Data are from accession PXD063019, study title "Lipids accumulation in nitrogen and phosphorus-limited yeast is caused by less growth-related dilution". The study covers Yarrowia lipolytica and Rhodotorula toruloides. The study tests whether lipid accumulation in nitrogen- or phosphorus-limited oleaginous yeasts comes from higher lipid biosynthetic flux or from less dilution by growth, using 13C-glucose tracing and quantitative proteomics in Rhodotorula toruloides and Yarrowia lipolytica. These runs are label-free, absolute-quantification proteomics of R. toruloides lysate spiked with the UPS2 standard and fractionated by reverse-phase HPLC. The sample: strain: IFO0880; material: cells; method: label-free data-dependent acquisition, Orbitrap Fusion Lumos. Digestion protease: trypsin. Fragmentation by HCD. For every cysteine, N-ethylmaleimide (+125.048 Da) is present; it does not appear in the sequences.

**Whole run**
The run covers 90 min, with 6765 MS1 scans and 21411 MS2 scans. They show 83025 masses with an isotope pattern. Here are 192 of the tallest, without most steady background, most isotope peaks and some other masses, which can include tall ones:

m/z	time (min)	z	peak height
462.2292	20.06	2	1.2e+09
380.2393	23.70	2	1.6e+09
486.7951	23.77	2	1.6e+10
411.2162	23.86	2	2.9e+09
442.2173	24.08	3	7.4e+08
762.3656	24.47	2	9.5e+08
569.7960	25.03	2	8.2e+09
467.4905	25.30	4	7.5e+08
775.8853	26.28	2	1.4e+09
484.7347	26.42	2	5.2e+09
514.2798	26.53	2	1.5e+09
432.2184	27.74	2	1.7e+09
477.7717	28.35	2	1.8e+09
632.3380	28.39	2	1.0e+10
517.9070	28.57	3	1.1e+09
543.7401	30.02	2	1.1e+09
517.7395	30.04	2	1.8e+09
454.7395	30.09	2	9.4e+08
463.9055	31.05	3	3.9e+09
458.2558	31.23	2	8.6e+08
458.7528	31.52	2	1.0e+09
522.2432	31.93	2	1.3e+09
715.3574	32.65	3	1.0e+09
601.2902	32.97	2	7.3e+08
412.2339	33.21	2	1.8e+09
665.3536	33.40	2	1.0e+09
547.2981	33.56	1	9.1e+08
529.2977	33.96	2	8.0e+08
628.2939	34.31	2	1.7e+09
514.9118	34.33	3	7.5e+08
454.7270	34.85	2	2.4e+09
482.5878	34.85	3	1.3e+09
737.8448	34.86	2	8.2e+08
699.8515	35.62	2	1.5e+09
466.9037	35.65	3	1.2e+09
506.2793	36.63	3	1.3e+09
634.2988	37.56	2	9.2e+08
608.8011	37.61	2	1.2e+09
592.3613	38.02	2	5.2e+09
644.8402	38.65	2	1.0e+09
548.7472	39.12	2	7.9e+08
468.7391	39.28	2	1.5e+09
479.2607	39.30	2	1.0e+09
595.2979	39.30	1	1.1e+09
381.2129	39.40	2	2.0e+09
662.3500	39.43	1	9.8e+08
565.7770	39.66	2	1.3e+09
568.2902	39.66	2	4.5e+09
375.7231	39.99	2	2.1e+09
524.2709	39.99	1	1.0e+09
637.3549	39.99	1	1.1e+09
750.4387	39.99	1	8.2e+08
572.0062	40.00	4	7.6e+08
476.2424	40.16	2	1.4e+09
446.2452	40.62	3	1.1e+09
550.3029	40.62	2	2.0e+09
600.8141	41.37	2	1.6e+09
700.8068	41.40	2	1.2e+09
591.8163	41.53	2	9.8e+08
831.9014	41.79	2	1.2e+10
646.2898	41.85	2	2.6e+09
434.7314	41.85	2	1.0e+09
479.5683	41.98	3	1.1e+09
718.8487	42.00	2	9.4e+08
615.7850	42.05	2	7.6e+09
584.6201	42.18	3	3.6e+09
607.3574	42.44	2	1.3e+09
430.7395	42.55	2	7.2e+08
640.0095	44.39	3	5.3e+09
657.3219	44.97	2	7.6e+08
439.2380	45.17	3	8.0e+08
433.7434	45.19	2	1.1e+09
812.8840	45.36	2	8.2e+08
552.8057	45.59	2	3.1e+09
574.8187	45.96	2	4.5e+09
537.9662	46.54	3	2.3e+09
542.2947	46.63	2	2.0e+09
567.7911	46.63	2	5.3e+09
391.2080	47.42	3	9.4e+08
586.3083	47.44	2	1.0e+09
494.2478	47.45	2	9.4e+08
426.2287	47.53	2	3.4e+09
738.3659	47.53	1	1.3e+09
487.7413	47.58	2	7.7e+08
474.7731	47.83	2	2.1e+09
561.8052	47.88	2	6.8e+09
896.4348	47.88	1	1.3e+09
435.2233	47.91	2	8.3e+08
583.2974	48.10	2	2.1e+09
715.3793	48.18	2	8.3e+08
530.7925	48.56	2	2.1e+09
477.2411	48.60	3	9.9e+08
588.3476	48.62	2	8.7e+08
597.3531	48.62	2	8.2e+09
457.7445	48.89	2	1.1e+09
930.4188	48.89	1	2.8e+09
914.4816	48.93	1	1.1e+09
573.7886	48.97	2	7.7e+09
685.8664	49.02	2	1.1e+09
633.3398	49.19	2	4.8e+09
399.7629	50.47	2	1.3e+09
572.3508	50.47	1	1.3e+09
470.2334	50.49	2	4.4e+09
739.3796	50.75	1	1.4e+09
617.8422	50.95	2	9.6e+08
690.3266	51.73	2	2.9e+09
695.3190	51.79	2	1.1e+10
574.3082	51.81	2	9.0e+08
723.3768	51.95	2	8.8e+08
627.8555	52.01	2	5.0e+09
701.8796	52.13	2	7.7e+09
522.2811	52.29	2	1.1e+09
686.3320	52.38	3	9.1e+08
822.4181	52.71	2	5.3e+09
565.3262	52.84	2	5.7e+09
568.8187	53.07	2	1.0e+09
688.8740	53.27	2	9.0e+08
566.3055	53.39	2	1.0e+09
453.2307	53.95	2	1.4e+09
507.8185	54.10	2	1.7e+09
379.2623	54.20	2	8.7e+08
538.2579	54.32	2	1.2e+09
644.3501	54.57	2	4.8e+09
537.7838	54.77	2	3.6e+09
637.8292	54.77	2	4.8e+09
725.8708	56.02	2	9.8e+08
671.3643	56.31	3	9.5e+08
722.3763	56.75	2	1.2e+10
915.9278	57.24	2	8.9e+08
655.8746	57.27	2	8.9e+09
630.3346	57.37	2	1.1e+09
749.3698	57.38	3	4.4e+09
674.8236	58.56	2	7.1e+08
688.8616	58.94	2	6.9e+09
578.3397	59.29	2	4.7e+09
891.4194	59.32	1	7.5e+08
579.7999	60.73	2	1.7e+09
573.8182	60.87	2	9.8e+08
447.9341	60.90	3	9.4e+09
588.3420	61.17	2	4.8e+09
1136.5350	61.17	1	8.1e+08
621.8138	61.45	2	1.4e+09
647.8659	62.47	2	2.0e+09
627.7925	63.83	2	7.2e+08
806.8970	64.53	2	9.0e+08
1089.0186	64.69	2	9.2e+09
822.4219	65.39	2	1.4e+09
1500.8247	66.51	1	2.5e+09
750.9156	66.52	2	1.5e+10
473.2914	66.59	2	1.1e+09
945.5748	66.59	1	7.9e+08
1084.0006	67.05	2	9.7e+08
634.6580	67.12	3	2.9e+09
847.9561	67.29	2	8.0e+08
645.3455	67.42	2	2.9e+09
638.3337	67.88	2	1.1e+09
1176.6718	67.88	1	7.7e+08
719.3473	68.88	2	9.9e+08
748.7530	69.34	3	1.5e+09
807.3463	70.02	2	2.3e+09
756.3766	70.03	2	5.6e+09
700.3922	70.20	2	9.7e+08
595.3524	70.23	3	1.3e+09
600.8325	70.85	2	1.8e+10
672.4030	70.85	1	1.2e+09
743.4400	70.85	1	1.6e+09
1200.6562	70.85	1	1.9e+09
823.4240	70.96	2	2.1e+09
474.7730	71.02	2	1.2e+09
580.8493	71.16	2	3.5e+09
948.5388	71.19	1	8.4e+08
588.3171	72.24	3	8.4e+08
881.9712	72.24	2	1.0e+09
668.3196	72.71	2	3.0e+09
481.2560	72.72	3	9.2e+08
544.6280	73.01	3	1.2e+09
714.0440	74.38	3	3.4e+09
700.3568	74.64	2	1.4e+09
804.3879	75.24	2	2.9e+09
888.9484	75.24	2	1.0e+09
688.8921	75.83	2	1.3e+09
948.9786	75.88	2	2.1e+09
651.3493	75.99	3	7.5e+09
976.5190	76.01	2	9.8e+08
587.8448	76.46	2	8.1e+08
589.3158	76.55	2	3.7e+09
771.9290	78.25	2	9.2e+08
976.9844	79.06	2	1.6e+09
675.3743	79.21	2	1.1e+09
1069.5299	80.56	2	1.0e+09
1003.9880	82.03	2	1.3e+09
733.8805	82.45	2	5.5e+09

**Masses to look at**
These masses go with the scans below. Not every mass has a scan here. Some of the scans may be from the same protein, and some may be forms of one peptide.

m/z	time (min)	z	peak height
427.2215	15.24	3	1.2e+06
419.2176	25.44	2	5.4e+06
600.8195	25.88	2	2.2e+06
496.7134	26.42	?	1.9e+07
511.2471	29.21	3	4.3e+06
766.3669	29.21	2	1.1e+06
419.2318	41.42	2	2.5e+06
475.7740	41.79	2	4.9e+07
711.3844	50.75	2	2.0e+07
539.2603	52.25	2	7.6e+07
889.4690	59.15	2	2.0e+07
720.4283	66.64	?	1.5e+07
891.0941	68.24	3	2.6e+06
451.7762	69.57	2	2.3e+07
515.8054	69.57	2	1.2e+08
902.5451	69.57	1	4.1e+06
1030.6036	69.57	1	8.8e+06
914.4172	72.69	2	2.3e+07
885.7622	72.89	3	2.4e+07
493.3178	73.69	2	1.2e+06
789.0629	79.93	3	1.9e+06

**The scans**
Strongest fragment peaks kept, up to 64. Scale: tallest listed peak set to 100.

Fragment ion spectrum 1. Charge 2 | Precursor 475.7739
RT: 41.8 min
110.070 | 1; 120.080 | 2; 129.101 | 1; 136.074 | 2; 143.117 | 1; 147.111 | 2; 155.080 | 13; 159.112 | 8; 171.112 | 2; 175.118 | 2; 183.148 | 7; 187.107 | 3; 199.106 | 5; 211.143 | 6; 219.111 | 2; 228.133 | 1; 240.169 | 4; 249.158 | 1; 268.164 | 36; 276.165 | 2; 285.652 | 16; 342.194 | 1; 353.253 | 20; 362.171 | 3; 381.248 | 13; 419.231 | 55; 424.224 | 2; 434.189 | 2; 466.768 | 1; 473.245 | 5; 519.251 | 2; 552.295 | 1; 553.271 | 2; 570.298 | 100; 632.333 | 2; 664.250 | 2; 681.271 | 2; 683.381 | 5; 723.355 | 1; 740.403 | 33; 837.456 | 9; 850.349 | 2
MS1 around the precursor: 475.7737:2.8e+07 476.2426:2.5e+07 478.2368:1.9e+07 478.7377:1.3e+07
Interpretation: LPGLPPNSR (0.65); or IPGIPPNSR (0.35)
Explained peaks (first sequence): 570.298 [y(5)+] | 419.231 [y(8)++] | 268.164 [b(3)+] | 740.403 [y(7)+] | 353.253 [a(4)+] | 285.652 [y(5)++] | 155.080 [PG internal] | 381.248 [b(4)+] | 837.456 [y(8)+] | 183.148 [a(2)+] | 211.143 [b(2)+] | 473.245 [y(4)+] | 683.381 [y(6)+] | 240.169 [a(3)+] | 553.271 [y(5)-NH3+] | 175.118 [y(1)+] | 171.112 [GL internal] | 143.117 [GL-CO internal] | 342.194 [y(6)++] | 466.768 [prec-H2O++]

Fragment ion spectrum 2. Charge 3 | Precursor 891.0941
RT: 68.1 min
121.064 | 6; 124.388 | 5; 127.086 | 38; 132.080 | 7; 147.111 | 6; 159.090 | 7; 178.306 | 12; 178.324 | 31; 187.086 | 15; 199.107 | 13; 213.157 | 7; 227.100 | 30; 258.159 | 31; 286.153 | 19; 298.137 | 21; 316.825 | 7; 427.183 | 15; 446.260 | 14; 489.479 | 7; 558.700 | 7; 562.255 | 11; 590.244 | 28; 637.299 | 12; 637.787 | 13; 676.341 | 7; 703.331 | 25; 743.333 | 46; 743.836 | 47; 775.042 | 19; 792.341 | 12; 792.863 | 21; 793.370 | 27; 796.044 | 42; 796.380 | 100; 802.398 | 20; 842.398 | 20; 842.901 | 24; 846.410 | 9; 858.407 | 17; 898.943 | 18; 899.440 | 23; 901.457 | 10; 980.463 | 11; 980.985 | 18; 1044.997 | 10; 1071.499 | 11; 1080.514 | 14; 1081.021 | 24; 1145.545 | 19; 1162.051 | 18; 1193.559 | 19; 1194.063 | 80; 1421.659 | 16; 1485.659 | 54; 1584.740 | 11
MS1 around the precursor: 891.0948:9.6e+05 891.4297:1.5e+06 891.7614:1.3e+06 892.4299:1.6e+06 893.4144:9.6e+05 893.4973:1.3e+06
Interpretation: VWPEAEYIVVPDAGHSAM(ox)EQGIEK (0.99)
Explained peaks: 796.380 [y(22)+++ 13C] | 1485.659 [y(14)+] | 743.836 [y(14)++ 13C] | 743.333 [y(14)++] | 796.044 [y(22)+++] | 258.159 [a(2)+] | 590.244 [PEAEY internal] | 793.370 [y(15)++ 13C] | 703.331 [PEAEYI internal] | 1081.021 [y(20)++ 13C] | 842.901 [y(16)++ 13C] | 899.440 [y(17)++ 13C] | 298.137 [PEA internal] | 792.863 [y(15)++] | 842.398 [y(16)++] | 1193.559 [y(22)++] | 286.153 [b(2)+] | 1145.545 [y(10)+] | 898.943 [y(17)++] | 1421.659 [y(14)-CH4SO+] | 427.183 [PEAE internal] | 1080.514 [y(20)++] | 446.260 [y(4)+] | 637.299 [y(12)++] | 980.463 [y(18)++] | 1584.740 [y(15)+] | 1071.499 [y(20)-H2O++] | 1044.997 [y(19)++] | 159.090 [immonium W] | 147.111 [y(1)+]

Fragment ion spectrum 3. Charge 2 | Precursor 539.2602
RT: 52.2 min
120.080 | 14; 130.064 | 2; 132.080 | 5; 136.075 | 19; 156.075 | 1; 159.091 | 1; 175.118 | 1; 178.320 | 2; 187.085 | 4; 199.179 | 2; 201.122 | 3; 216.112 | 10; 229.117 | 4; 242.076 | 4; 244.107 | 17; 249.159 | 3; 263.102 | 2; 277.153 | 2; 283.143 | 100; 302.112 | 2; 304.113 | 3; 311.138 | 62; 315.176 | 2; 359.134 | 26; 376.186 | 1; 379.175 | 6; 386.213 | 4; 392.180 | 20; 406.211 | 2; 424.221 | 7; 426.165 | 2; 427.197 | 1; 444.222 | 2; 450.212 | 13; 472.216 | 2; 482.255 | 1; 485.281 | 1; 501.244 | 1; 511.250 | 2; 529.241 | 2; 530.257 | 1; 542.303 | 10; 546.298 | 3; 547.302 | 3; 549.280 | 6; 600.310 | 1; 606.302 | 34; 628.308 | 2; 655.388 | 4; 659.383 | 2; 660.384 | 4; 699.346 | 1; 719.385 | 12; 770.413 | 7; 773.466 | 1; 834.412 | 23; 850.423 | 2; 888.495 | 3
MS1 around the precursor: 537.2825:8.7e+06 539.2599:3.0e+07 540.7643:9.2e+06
Interpretation: GWDLGVAGM(ox)R (0.99)
Explained peaks: 606.302 [y(6)+] | 359.134 [b(3)+] | 834.412 [y(8)+] | 244.107 [b(2)+] | 450.212 [y(4)+] | 719.385 [y(7)+] | 216.112 [a(2)+] | 542.303 [y(6)-CH4SO+] | 770.413 [y(8)-CH4SO+] | 549.280 [y(5)+] | 379.175 [y(3)+] | 386.213 [y(4)-CH4SO+] | 655.388 [y(7)-CH4SO+] | 529.241 [b(5)+] | 444.222 [a(4)+] | 472.216 [b(4)+] | 628.308 [b(6)+] | 315.176 [y(3)-CH4SO+] | 600.310 [a(6)+] | 530.257 [prec-H2O++] | 501.244 [a(5)+] | 175.118 [y(1)+] | 485.281 [y(5)-CH4SO+] | 159.091 [immonium W] | 699.346 [b(7)+]

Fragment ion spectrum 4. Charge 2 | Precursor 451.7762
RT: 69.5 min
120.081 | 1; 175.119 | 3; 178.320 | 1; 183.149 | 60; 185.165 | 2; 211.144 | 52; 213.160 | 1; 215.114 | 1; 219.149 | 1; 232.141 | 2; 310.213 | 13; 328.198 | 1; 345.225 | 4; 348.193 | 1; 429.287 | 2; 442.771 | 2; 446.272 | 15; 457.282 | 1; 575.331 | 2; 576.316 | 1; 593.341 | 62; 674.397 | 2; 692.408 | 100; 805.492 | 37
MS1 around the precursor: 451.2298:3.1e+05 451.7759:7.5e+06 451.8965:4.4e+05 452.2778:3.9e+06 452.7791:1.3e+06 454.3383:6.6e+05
Interpretation: PLVFTLGR (0.99)
Explained peaks: 692.408 [y(6)+] | 593.341 [y(5)+] | 183.149 [a(2)+] | 211.144 [b(2)+] | 805.492 [y(7)+] | 446.272 [y(4)+] | 310.213 [b(3)+] | 345.225 [y(3)+] | 175.119 [y(1)+] | 232.141 [y(2)+] | 185.165 [LV-CO internal] | 575.331 [y(5)-H2O+] | 674.397 [y(6)-H2O+] | 442.771 [prec-H2O++] | 429.287 [a(4)+] | 328.198 [y(3)-NH3+] | 213.160 [LV internal] | 457.282 [b(4)+] | 120.081 [immonium F] | 215.114 [y(2)-NH3+] | 348.193 [VFT internal] | 576.316 [y(5)-NH3+]

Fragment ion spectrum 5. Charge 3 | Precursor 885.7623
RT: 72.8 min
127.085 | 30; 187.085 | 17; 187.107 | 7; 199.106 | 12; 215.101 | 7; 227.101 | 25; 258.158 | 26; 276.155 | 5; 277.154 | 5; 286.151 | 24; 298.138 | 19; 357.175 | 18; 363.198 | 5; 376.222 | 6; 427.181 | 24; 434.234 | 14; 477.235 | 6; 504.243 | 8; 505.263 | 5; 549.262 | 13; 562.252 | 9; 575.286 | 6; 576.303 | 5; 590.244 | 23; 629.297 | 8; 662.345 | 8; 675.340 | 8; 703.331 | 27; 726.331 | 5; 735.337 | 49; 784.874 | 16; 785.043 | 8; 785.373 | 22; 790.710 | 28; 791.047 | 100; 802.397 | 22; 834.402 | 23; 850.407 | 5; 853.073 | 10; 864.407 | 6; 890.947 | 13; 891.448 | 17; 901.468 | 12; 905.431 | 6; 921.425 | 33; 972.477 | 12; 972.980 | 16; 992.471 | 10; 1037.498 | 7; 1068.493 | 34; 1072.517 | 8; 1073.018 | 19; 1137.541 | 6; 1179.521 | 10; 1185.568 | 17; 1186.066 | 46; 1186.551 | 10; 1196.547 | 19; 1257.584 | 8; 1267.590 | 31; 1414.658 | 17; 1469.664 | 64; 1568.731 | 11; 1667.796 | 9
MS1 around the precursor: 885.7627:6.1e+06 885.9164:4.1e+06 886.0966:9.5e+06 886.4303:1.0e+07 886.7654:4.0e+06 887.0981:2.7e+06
Relative to scan 2, this peptide measures about 16.00 Da lighter. Recurring here: scan 2's b(2)+. Moved by the same mass, divided by the ion's charge: scan 2's y(12)++ to 629.297, y(14)+ to 1469.664, y(14)++ to 735.337, y(15)+ to 1568.731, y(15)++ to 784.874.
Interpretation: VWPEAEYIVVPDAGHSAMEQGIEK (0.99)
Explained peaks: 1469.664 [y(14)+] | 735.337 [y(14)++] | 1186.066 [y(22)++ 13C] | 790.710 [y(22)+++] | 703.331 [PEAEYI internal] | 258.158 [a(2)+] | 427.181 [PEAE internal] | 286.151 [b(2)+] | 834.402 [y(7)+] | 590.244 [PEAEY internal] | 785.373 [y(15)++ 13C] | 1073.018 [y(20)++ 13C] | 298.138 [PEA internal] | 1185.568 [y(22)++] | 891.448 [y(17)++ 13C] | 972.980 [y(18)++ 13C] | 784.874 [y(15)++] | 890.947 [y(17)++] | 972.477 [y(18)++] | 1568.731 [y(15)+] | 992.471 [y(9)+] | 1186.551 [y(11)+] | 1667.796 [y(16)+] | 1072.517 [y(20)++] | 629.297 [y(12)++] | 1257.584 [y(12)+] | 905.431 [y(8)+] | 376.222 [YIV internal] | 477.235 [AEYI internal] | 276.155 [y(2)+] | 726.331 [y(14)-H2O++] | 505.263 [EYIV internal]
Likely co-fragmented peptide: DVAAFAQFGSDLDASTR/2 at m/z 885.92, with 215.101 [b(2)+] | 357.175 [b(4)+] | 363.198 [y(3)+] | 434.234 [y(4)+] | 504.243 [b(5)+] | 549.262 [y(5)+] | 662.345 [y(6)+] | 850.407 [b(8)+] | 864.407 [y(8)+] | 921.425 [y(9)+] | 1068.493 [y(10)+] | 1196.547 [y(11)+] | 1267.590 [y(12)+] | 1414.658 [y(13)+]

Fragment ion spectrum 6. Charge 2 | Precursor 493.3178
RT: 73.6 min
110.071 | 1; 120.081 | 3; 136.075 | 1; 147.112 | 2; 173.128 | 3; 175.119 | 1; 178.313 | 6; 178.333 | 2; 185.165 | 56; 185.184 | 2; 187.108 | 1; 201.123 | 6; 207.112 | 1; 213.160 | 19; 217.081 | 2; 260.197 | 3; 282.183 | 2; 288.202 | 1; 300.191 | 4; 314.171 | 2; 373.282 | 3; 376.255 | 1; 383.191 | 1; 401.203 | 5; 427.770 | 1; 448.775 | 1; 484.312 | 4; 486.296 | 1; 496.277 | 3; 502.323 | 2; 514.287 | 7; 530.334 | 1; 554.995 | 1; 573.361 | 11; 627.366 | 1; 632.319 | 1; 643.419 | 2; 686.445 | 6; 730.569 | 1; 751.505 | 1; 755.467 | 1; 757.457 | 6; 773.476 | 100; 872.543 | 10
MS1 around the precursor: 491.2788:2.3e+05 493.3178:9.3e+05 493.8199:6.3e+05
Interpretation: LVSIAEIIK (0.99)
Explained peaks: 773.476 [y(7)+] | 185.165 [a(2)+] | 213.160 [b(2)+] | 573.361 [y(5)+] | 872.543 [y(8)+] | 201.123 [SI internal] | 686.445 [y(6)+] | 401.203 [SIAE internal] | 484.312 [b(5)+] | 300.191 [b(3)+] | 260.197 [y(2)+] | 373.282 [y(3)+] | 173.128 [SI-CO internal] | 282.183 [b(3)-H2O+] | 314.171 [IAE internal] | 502.323 [y(4)+] | 147.112 [y(1)+] | 755.467 [y(7)-H2O+] | 427.770 [y(8)-H2O++] | 187.108 [VS internal]

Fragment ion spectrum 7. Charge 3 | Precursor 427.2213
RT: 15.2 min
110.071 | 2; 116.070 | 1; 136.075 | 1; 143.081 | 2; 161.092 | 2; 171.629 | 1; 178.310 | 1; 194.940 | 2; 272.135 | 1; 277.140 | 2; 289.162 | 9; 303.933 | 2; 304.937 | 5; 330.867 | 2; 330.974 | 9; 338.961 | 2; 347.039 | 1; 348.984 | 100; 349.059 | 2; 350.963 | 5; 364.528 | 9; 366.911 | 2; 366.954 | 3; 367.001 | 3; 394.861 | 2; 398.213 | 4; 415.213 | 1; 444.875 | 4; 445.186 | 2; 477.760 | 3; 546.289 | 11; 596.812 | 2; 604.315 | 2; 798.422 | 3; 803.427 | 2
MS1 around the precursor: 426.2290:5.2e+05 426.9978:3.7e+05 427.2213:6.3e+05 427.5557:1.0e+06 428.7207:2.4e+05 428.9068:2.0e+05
Interpretation: STHRPPSLDNR (0.99)
Explained peaks: 546.289 [y(9)++] | 364.528 [y(9)+++] | 289.162 [y(2)+] | 398.213 [y(10)+++] | 477.760 [y(8)++] | 110.071 [immonium H] | 161.092 [a(2)+] | 596.812 [y(10)++] | 272.135 [y(2)-NH3+]

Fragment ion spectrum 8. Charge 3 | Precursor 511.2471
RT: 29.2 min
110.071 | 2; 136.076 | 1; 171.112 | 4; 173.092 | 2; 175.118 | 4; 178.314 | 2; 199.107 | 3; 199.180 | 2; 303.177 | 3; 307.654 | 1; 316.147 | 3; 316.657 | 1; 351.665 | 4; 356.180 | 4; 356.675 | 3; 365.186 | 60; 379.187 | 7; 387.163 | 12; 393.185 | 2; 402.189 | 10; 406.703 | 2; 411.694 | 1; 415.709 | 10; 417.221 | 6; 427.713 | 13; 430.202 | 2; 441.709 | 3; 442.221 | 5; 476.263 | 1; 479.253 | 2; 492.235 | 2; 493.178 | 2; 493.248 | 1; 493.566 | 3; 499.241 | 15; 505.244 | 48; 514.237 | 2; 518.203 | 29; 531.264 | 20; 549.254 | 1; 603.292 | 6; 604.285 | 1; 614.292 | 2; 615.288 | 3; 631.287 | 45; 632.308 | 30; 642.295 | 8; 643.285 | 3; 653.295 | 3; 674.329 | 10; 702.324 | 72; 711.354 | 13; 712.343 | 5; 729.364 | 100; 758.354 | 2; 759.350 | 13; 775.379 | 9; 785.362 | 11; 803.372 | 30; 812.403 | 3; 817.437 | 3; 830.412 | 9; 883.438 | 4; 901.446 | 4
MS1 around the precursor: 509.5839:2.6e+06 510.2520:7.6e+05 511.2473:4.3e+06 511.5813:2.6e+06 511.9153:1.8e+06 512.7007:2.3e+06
Interpretation: RDDMLATPTNNGAR (0.99)
Explained peaks: 729.364 [y(7)+] | 702.324 [b(6)+] | 365.186 [y(7)++] | 505.244 [prec-H2O+++] | 631.287 [b(5)+] | 632.308 [y(6)+] | 803.372 [b(7)+] | 518.203 [b(4)+] | 531.264 [y(5)+] | 711.354 [y(7)-H2O+] | 387.163 [b(3)+] | 785.362 [b(7)-H2O+] | 415.709 [y(8)++] | 674.329 [a(6)+] | 402.189 [b(7)++] | 830.412 [y(8)+] | 775.379 [a(7)+] | 417.221 [y(4)+] | 603.292 [a(5)+] | 442.221 [y(9)-H2O++] | 712.343 [y(7)-NH3+] | 356.180 [y(7)-H2O++] | 175.118 [y(1)+] | 901.446 [y(9)+] | 351.665 [b(6)++] | 171.112 [TP-CO internal] | 883.438 [y(9)-H2O+] | 316.147 [b(5)++] | 199.107 [TP internal] | 303.177 [y(3)+] | 356.675 [y(7)-NH3++] | 812.403 [y(8)-H2O+] | 441.709 [b(8)-H2O++] | 615.288 [b(11)++] | 393.185 [b(7)-H2O++] | 173.092 [AT internal] | 514.237 [y(5)-NH3+] | 492.235 [b(9)-H2O++] | 406.703 [y(8)-H2O++] | 307.654 [y(6)-H2O++] | 549.254 [b(10)-H2O++] | 316.657 [y(6)++]

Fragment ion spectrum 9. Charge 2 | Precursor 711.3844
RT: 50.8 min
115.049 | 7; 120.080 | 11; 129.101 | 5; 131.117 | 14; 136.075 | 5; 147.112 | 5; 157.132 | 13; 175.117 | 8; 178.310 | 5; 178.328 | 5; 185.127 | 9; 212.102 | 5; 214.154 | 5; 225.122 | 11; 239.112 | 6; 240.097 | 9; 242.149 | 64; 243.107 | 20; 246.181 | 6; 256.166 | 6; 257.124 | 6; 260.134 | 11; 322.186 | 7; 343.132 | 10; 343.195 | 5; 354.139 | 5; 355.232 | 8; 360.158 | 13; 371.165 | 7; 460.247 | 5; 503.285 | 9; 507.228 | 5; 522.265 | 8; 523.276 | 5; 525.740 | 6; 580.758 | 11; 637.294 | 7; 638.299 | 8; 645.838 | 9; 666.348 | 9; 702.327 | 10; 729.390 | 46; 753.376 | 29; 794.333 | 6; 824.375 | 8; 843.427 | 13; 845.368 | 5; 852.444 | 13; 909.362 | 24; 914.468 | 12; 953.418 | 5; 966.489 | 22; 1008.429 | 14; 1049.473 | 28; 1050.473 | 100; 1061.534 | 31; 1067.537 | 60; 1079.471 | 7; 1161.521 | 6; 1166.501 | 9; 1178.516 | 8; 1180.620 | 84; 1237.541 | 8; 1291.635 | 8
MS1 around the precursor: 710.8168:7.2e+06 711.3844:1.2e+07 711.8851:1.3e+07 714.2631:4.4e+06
Interpretation: IQITNVSYGAEVK (0.99)
Explained peaks: 1180.620 [y(11)+] | 242.149 [b(2)+] | 1067.537 [y(10)+] | 753.376 [y(7)+] | 966.489 [y(9)+] | 852.444 [y(8)+] | 225.122 [b(2)-NH3+] | 666.348 [y(6)+] | 645.838 [y(12)-H2O++] | 503.285 [y(5)+] | 355.232 [b(3)+] | 1291.635 [y(12)-NH3+] | 246.181 [y(2)+] | 136.075 [immonium Y] | 147.112 [y(1)+] | 214.154 [a(2)+] | 129.101 [y(1)-H2O+] | 343.195 [QIT internal]

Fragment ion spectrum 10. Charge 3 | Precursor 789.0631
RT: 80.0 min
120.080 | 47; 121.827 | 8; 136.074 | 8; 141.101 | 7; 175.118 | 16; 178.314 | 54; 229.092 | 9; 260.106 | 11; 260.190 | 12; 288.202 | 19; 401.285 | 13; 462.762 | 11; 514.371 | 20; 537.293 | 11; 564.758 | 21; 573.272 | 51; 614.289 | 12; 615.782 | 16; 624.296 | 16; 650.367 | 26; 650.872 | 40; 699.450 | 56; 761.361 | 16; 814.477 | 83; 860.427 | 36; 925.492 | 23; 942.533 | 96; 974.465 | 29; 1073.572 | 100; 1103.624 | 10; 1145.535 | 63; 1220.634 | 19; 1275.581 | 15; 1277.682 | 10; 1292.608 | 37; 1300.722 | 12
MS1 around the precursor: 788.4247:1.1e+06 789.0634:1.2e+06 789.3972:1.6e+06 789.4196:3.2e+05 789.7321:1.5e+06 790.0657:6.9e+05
Interpretation: IEAHYFVNNGFMQDGQLLLR (0.99)
Explained peaks: 1073.572 [y(9)+] | 942.533 [y(8)+] | 814.477 [y(7)+] | 1145.535 [b(10)+] | 699.450 [y(6)+] | 573.272 [b(10)++] | 120.080 [immonium F] | 1292.608 [b(11)+] | 860.427 [b(7)+] | 974.465 [b(8)+] | 564.758 [b(10)-NH3++] | 514.371 [y(4)+] | 288.202 [y(2)+] | 1220.634 [y(10)+] | 175.118 [y(1)+] | 761.361 [b(6)+] | 1275.581 [b(11)-NH3+] | 401.285 [y(3)+] | 614.289 [b(5)+] | 462.762 [y(8)-H2O++] | 260.106 [MQ internal] | 537.293 [y(9)++] | 229.092 [NN internal] | 136.074 [immonium Y]

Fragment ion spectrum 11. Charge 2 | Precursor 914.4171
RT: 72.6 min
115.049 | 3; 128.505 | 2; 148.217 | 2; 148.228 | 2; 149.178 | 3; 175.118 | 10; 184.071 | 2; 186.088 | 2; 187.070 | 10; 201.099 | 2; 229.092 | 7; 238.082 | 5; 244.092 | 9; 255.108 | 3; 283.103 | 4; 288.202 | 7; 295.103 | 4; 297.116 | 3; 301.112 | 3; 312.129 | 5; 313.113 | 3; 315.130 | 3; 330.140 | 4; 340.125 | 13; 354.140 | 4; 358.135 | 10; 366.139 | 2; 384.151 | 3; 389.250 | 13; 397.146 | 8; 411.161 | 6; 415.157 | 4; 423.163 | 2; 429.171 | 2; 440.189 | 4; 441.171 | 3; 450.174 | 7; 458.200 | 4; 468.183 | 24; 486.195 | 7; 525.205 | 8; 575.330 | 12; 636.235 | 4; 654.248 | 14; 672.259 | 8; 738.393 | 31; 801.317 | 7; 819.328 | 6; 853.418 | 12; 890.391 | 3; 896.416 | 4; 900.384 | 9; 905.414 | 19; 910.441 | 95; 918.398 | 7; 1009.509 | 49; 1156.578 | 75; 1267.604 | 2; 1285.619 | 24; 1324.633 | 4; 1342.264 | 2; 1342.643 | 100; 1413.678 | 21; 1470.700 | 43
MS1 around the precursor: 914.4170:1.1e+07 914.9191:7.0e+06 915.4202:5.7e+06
Interpretation: GGGGEGAGEFVGDYWTLR (0.99)
Explained peaks: 1342.643 [y(11)+] | 910.441 [y(7)+] | 1156.578 [y(9)+] | 1009.509 [y(8)+] | 1470.700 [y(13)+] | 738.393 [y(5)+] | 1285.619 [y(10)+] | 468.183 [b(7)-H2O+] | 1413.678 [y(12)+] | 905.414 [prec-H2O++] | 654.248 [b(9)-H2O+] | 389.250 [y(3)+] | 340.125 [b(5)-H2O+] | 575.330 [y(4)+] | 853.418 [y(6)+] | 175.118 [y(1)+] | 358.135 [b(5)+] | 187.070 [GE internal] | 244.092 [GGE internal] | 900.384 [b(11)-H2O+] | 525.205 [b(8)-H2O+] | 397.146 [b(6)-H2O+] | 672.259 [b(9)+] | 801.317 [b(10)-H2O+] | 486.195 [b(7)+] | 918.398 [b(11)+] | 229.092 [b(4)+] | 288.202 [y(2)+] | 819.328 [b(10)+] | 415.157 [b(6)+] | 458.200 [a(7)+] | 330.140 [a(5)+] | 1324.633 [y(11)-H2O+] | 301.112 [GGGE internal] | 315.130 [GEGA internal] | 115.049 [b(2)+] | 201.099 [a(4)+] | 1267.604 [y(10)-H2O+] | 186.088 [GAG internal]

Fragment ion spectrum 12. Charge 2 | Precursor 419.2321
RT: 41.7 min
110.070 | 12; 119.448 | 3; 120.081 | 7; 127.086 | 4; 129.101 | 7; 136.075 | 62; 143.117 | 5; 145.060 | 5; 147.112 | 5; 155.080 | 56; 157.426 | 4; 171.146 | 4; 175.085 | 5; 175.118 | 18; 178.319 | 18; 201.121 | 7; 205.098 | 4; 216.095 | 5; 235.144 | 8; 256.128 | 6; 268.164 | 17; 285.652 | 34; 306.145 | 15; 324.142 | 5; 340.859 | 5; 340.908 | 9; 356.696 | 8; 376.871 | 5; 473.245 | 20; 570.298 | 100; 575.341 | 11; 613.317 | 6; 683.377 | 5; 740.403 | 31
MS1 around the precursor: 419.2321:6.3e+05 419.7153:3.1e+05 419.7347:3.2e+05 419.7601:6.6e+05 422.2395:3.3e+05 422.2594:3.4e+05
Interpretation: PGLPPNSR (0.80); or PGIPPNSR (0.20)
Explained peaks (first sequence): 570.298 [y(5)+] | 155.080 [b(2)+] | 285.652 [y(5)++] | 740.403 [y(7)+] | 473.245 [y(4)+] | 175.118 [y(1)+] | 268.164 [b(3)+] | 683.377 [y(6)+] | 127.086 [a(2)+]

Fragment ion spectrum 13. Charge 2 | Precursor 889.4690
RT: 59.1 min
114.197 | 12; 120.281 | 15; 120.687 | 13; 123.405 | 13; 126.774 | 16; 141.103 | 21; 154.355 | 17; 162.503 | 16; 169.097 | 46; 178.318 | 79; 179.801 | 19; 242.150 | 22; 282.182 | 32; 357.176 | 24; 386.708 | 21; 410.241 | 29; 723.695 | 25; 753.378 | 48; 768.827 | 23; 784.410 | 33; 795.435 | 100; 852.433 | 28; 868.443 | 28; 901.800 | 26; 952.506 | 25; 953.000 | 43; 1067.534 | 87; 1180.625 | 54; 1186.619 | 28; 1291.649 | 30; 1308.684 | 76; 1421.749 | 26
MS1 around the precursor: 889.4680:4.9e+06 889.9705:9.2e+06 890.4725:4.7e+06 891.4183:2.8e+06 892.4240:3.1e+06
Against scan 9, this peptide measures about 356.17 Da heavier. Shared peaks include scan 9's y(7)+, y(8)+, y(10)+ and y(11)+.
Interpretation: TSPAIQITNVSYGAEVK (0.90)
Explained peaks: 795.435 [y(15)++] | 1067.534 [y(10)+] | 1308.684 [y(12)+] | 1180.625 [y(11)+] | 753.378 [y(7)+] | 169.097 [PA internal] | 282.182 [PAI internal] | 1291.649 [y(12)-NH3+] | 410.241 [PAIQ internal] | 852.433 [y(8)+] | 1421.749 [y(13)+] | 357.176 [b(4)+] | 242.150 [IQ internal] | 141.103 [PA-CO internal]

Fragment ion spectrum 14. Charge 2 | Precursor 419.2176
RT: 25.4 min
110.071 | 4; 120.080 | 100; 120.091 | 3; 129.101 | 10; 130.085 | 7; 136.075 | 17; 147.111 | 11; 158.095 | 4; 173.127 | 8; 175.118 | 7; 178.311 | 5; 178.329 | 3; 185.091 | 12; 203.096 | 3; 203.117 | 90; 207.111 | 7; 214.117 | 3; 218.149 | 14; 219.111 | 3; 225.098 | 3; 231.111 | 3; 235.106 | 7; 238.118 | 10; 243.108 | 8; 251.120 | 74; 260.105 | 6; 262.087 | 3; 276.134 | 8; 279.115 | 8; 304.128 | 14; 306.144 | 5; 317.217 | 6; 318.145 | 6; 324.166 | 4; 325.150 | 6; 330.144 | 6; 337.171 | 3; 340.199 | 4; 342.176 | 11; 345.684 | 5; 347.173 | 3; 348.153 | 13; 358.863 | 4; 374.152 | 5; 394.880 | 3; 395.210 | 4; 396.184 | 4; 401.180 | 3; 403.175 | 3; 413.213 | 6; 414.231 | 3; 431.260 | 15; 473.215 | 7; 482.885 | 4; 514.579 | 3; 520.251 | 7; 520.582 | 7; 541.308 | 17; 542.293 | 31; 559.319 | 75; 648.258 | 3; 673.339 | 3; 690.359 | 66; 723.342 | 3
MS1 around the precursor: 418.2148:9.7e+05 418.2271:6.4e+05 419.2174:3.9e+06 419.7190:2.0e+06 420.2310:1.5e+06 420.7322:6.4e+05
Interpretation: FMQNVAK (0.99)
Explained peaks: 120.080 [immonium F] | 559.319 [y(5)+] | 251.120 [a(2)+] | 690.359 [y(6)+] | 542.293 [y(5)-NH3+] | 431.260 [y(4)+] | 218.149 [y(2)+] | 147.111 [y(1)+] | 342.176 [QNV internal] | 129.101 [y(1)-H2O+] | 243.108 [QN internal] | 279.115 [b(2)+] | 130.085 [y(1)-NH3+] | 473.215 [MQNV internal] | 413.213 [QNVA internal] | 260.105 [MQ internal] | 317.217 [y(3)+] | 345.684 [y(6)++] | 337.171 [y(6)-NH3++] | 673.339 [y(6)-NH3+] | 214.117 [NV internal] | 414.231 [y(4)-NH3+]

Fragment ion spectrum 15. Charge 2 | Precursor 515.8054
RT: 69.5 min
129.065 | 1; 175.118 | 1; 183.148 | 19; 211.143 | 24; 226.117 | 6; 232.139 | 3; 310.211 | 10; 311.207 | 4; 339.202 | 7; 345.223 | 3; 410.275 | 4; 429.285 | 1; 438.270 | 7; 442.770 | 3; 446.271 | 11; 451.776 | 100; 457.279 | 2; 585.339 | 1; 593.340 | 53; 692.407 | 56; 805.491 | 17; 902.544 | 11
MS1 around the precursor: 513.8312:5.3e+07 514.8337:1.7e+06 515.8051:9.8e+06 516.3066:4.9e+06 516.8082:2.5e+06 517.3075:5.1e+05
Compared with scan 4, this peptide measures about 128.06 Da heavier. The two peak together, so the shorter may have broken off the longer in the ion source. Recurring here: that scan's y(1)+, y(2)+, y(3)+, y(4)+, y(5)+, y(6)+ and y(7)+. Moved by the same mass: that scan's b(2)+ to 339.202 (b(4)+ here), b(3)+ to 438.270 (b(5)+ here), b(4)+ to 585.339 (b(6)+ here).
Interpretation: GAPLVFTLGR (0.99)
Explained peaks: 451.776 [y(8)++] | 692.407 [y(6)+] | 593.340 [y(5)+] | 211.143 [PL internal] | 183.148 [PL-CO internal] | 805.491 [y(7)+] | 902.544 [y(8)+] | 446.271 [y(4)+] | 310.211 [PLV internal] | 339.202 [b(4)+] | 438.270 [b(5)+] | 226.117 [b(3)+] | 311.207 [a(4)+] | 410.275 [a(5)+] | 345.223 [y(3)+] | 232.139 [y(2)+] | 442.770 [y(8)-H2O++] | 457.279 [PLVF internal] | 175.118 [y(1)+] | 129.065 [b(2)+] | 585.339 [b(6)+]

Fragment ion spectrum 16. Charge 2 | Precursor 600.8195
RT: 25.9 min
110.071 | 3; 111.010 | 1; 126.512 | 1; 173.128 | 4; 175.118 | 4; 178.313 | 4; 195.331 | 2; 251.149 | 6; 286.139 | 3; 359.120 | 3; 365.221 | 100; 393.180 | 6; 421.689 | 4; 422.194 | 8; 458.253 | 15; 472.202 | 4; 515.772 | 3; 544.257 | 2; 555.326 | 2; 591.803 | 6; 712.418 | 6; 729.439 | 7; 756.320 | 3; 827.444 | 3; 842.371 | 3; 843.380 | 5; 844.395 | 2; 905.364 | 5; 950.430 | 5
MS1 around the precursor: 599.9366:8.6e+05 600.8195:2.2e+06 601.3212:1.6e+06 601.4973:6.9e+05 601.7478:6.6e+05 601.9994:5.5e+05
Interpretation: unknown

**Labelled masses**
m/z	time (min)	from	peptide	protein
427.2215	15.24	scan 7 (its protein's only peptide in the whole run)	STHRPPSLDNR	BY PROTMAP: gi|472587234|gb|EMS24733.1| Cation/H+ exchanger [Rhodosporidium toruloides NP11] gi|647401158|emb|CDR47200.1| RHTO0S14e00584g1_1 [Rhodosporidium toruloides] (A0A0K3C725) (rests on one peptide)
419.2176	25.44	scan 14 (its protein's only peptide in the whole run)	FMQNVAK	NEDD8-conjugating enzyme UBC12 (A0A0K3CHC2) (rests on one peptide)
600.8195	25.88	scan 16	unlabelled	-
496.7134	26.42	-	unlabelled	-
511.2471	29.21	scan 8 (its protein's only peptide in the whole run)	RDDMLATPTNNGAR	Mitogen-activated protein kinase (A0A2T0A9Q7) (rests on one peptide)
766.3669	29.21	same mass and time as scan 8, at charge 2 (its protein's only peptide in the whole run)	RDDMLATPTNNGAR	Mitogen-activated protein kinase (A0A2T0A9Q7) (rests on one peptide)
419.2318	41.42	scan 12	PGLPPNSR (I or L uncertain)	FK506-binding protein (A0A0K3C9D8)
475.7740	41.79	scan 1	LPGLPPNSR (I or L uncertain)	FK506-binding protein (A0A0K3C9D8)
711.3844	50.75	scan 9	IQITNVSYGAEVK	FK506-binding protein (A0A0K3C9D8)
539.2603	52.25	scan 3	GWDLGVAGM(ox)R	FK506-binding protein (A0A0K3C9D8)
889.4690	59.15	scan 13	TSPAIQITNVSYGAEVK	FK506-binding protein (A0A0K3C9D8)
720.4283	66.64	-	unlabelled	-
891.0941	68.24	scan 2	VWPEAEYIVVPDAGHSAM(ox)EQGIEK	Proline iminopeptidase (A0A2T0AIR6)
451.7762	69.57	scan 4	PLVFTLGR	FK506-binding protein (A0A0K3C9D8)
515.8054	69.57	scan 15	GAPLVFTLGR	FK506-binding protein (A0A0K3C9D8)
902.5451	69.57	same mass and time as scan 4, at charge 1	PLVFTLGR	FK506-binding protein (A0A0K3C9D8)
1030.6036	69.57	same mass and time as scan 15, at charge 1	GAPLVFTLGR	FK506-binding protein (A0A0K3C9D8)
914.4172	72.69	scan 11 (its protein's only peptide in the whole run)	GGGGEGAGEFVGDYWTLR	BY PROTMAP: gi|472587467|gb|EMS24963.1| 37S ribosomal protein mrp17 [Rhodosporidium toruloides NP11] gi|647398516|emb|CDR42532.1| RHTO0S07e00584g1_1 [Rhodosporidium toruloides] (A0A0K3CS46) (rests on one peptide)
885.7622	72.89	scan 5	VWPEAEYIVVPDAGHSAMEQGIEK	Proline iminopeptidase (A0A2T0AIR6)
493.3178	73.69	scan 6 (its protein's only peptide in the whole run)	LVSIAEIIK	Uncharacterized protein (A0A0K3CP07) (rests on one peptide)
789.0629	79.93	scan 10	IEAHYFVNNGFMQDGQLLLR	Proline iminopeptidase (A0A2T0AIR6)

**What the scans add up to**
- Scans 1, 3, 4, 9, 12, 13 and 15: 7 peptides of FK506-binding protein (FGENESH: predicted gene_3.656, A0A0K3C9D8). These scans cover residues 46-62, 332-341, 347-356 and 376-384 of its 395 residues.
- Scans 2, 5 and 10: 2 peptides of Proline iminopeptidase (AAT19DRAFT_8952, A0A2T0AIR6). These scans cover residues 259-278 and 311-334 of its 347 residues.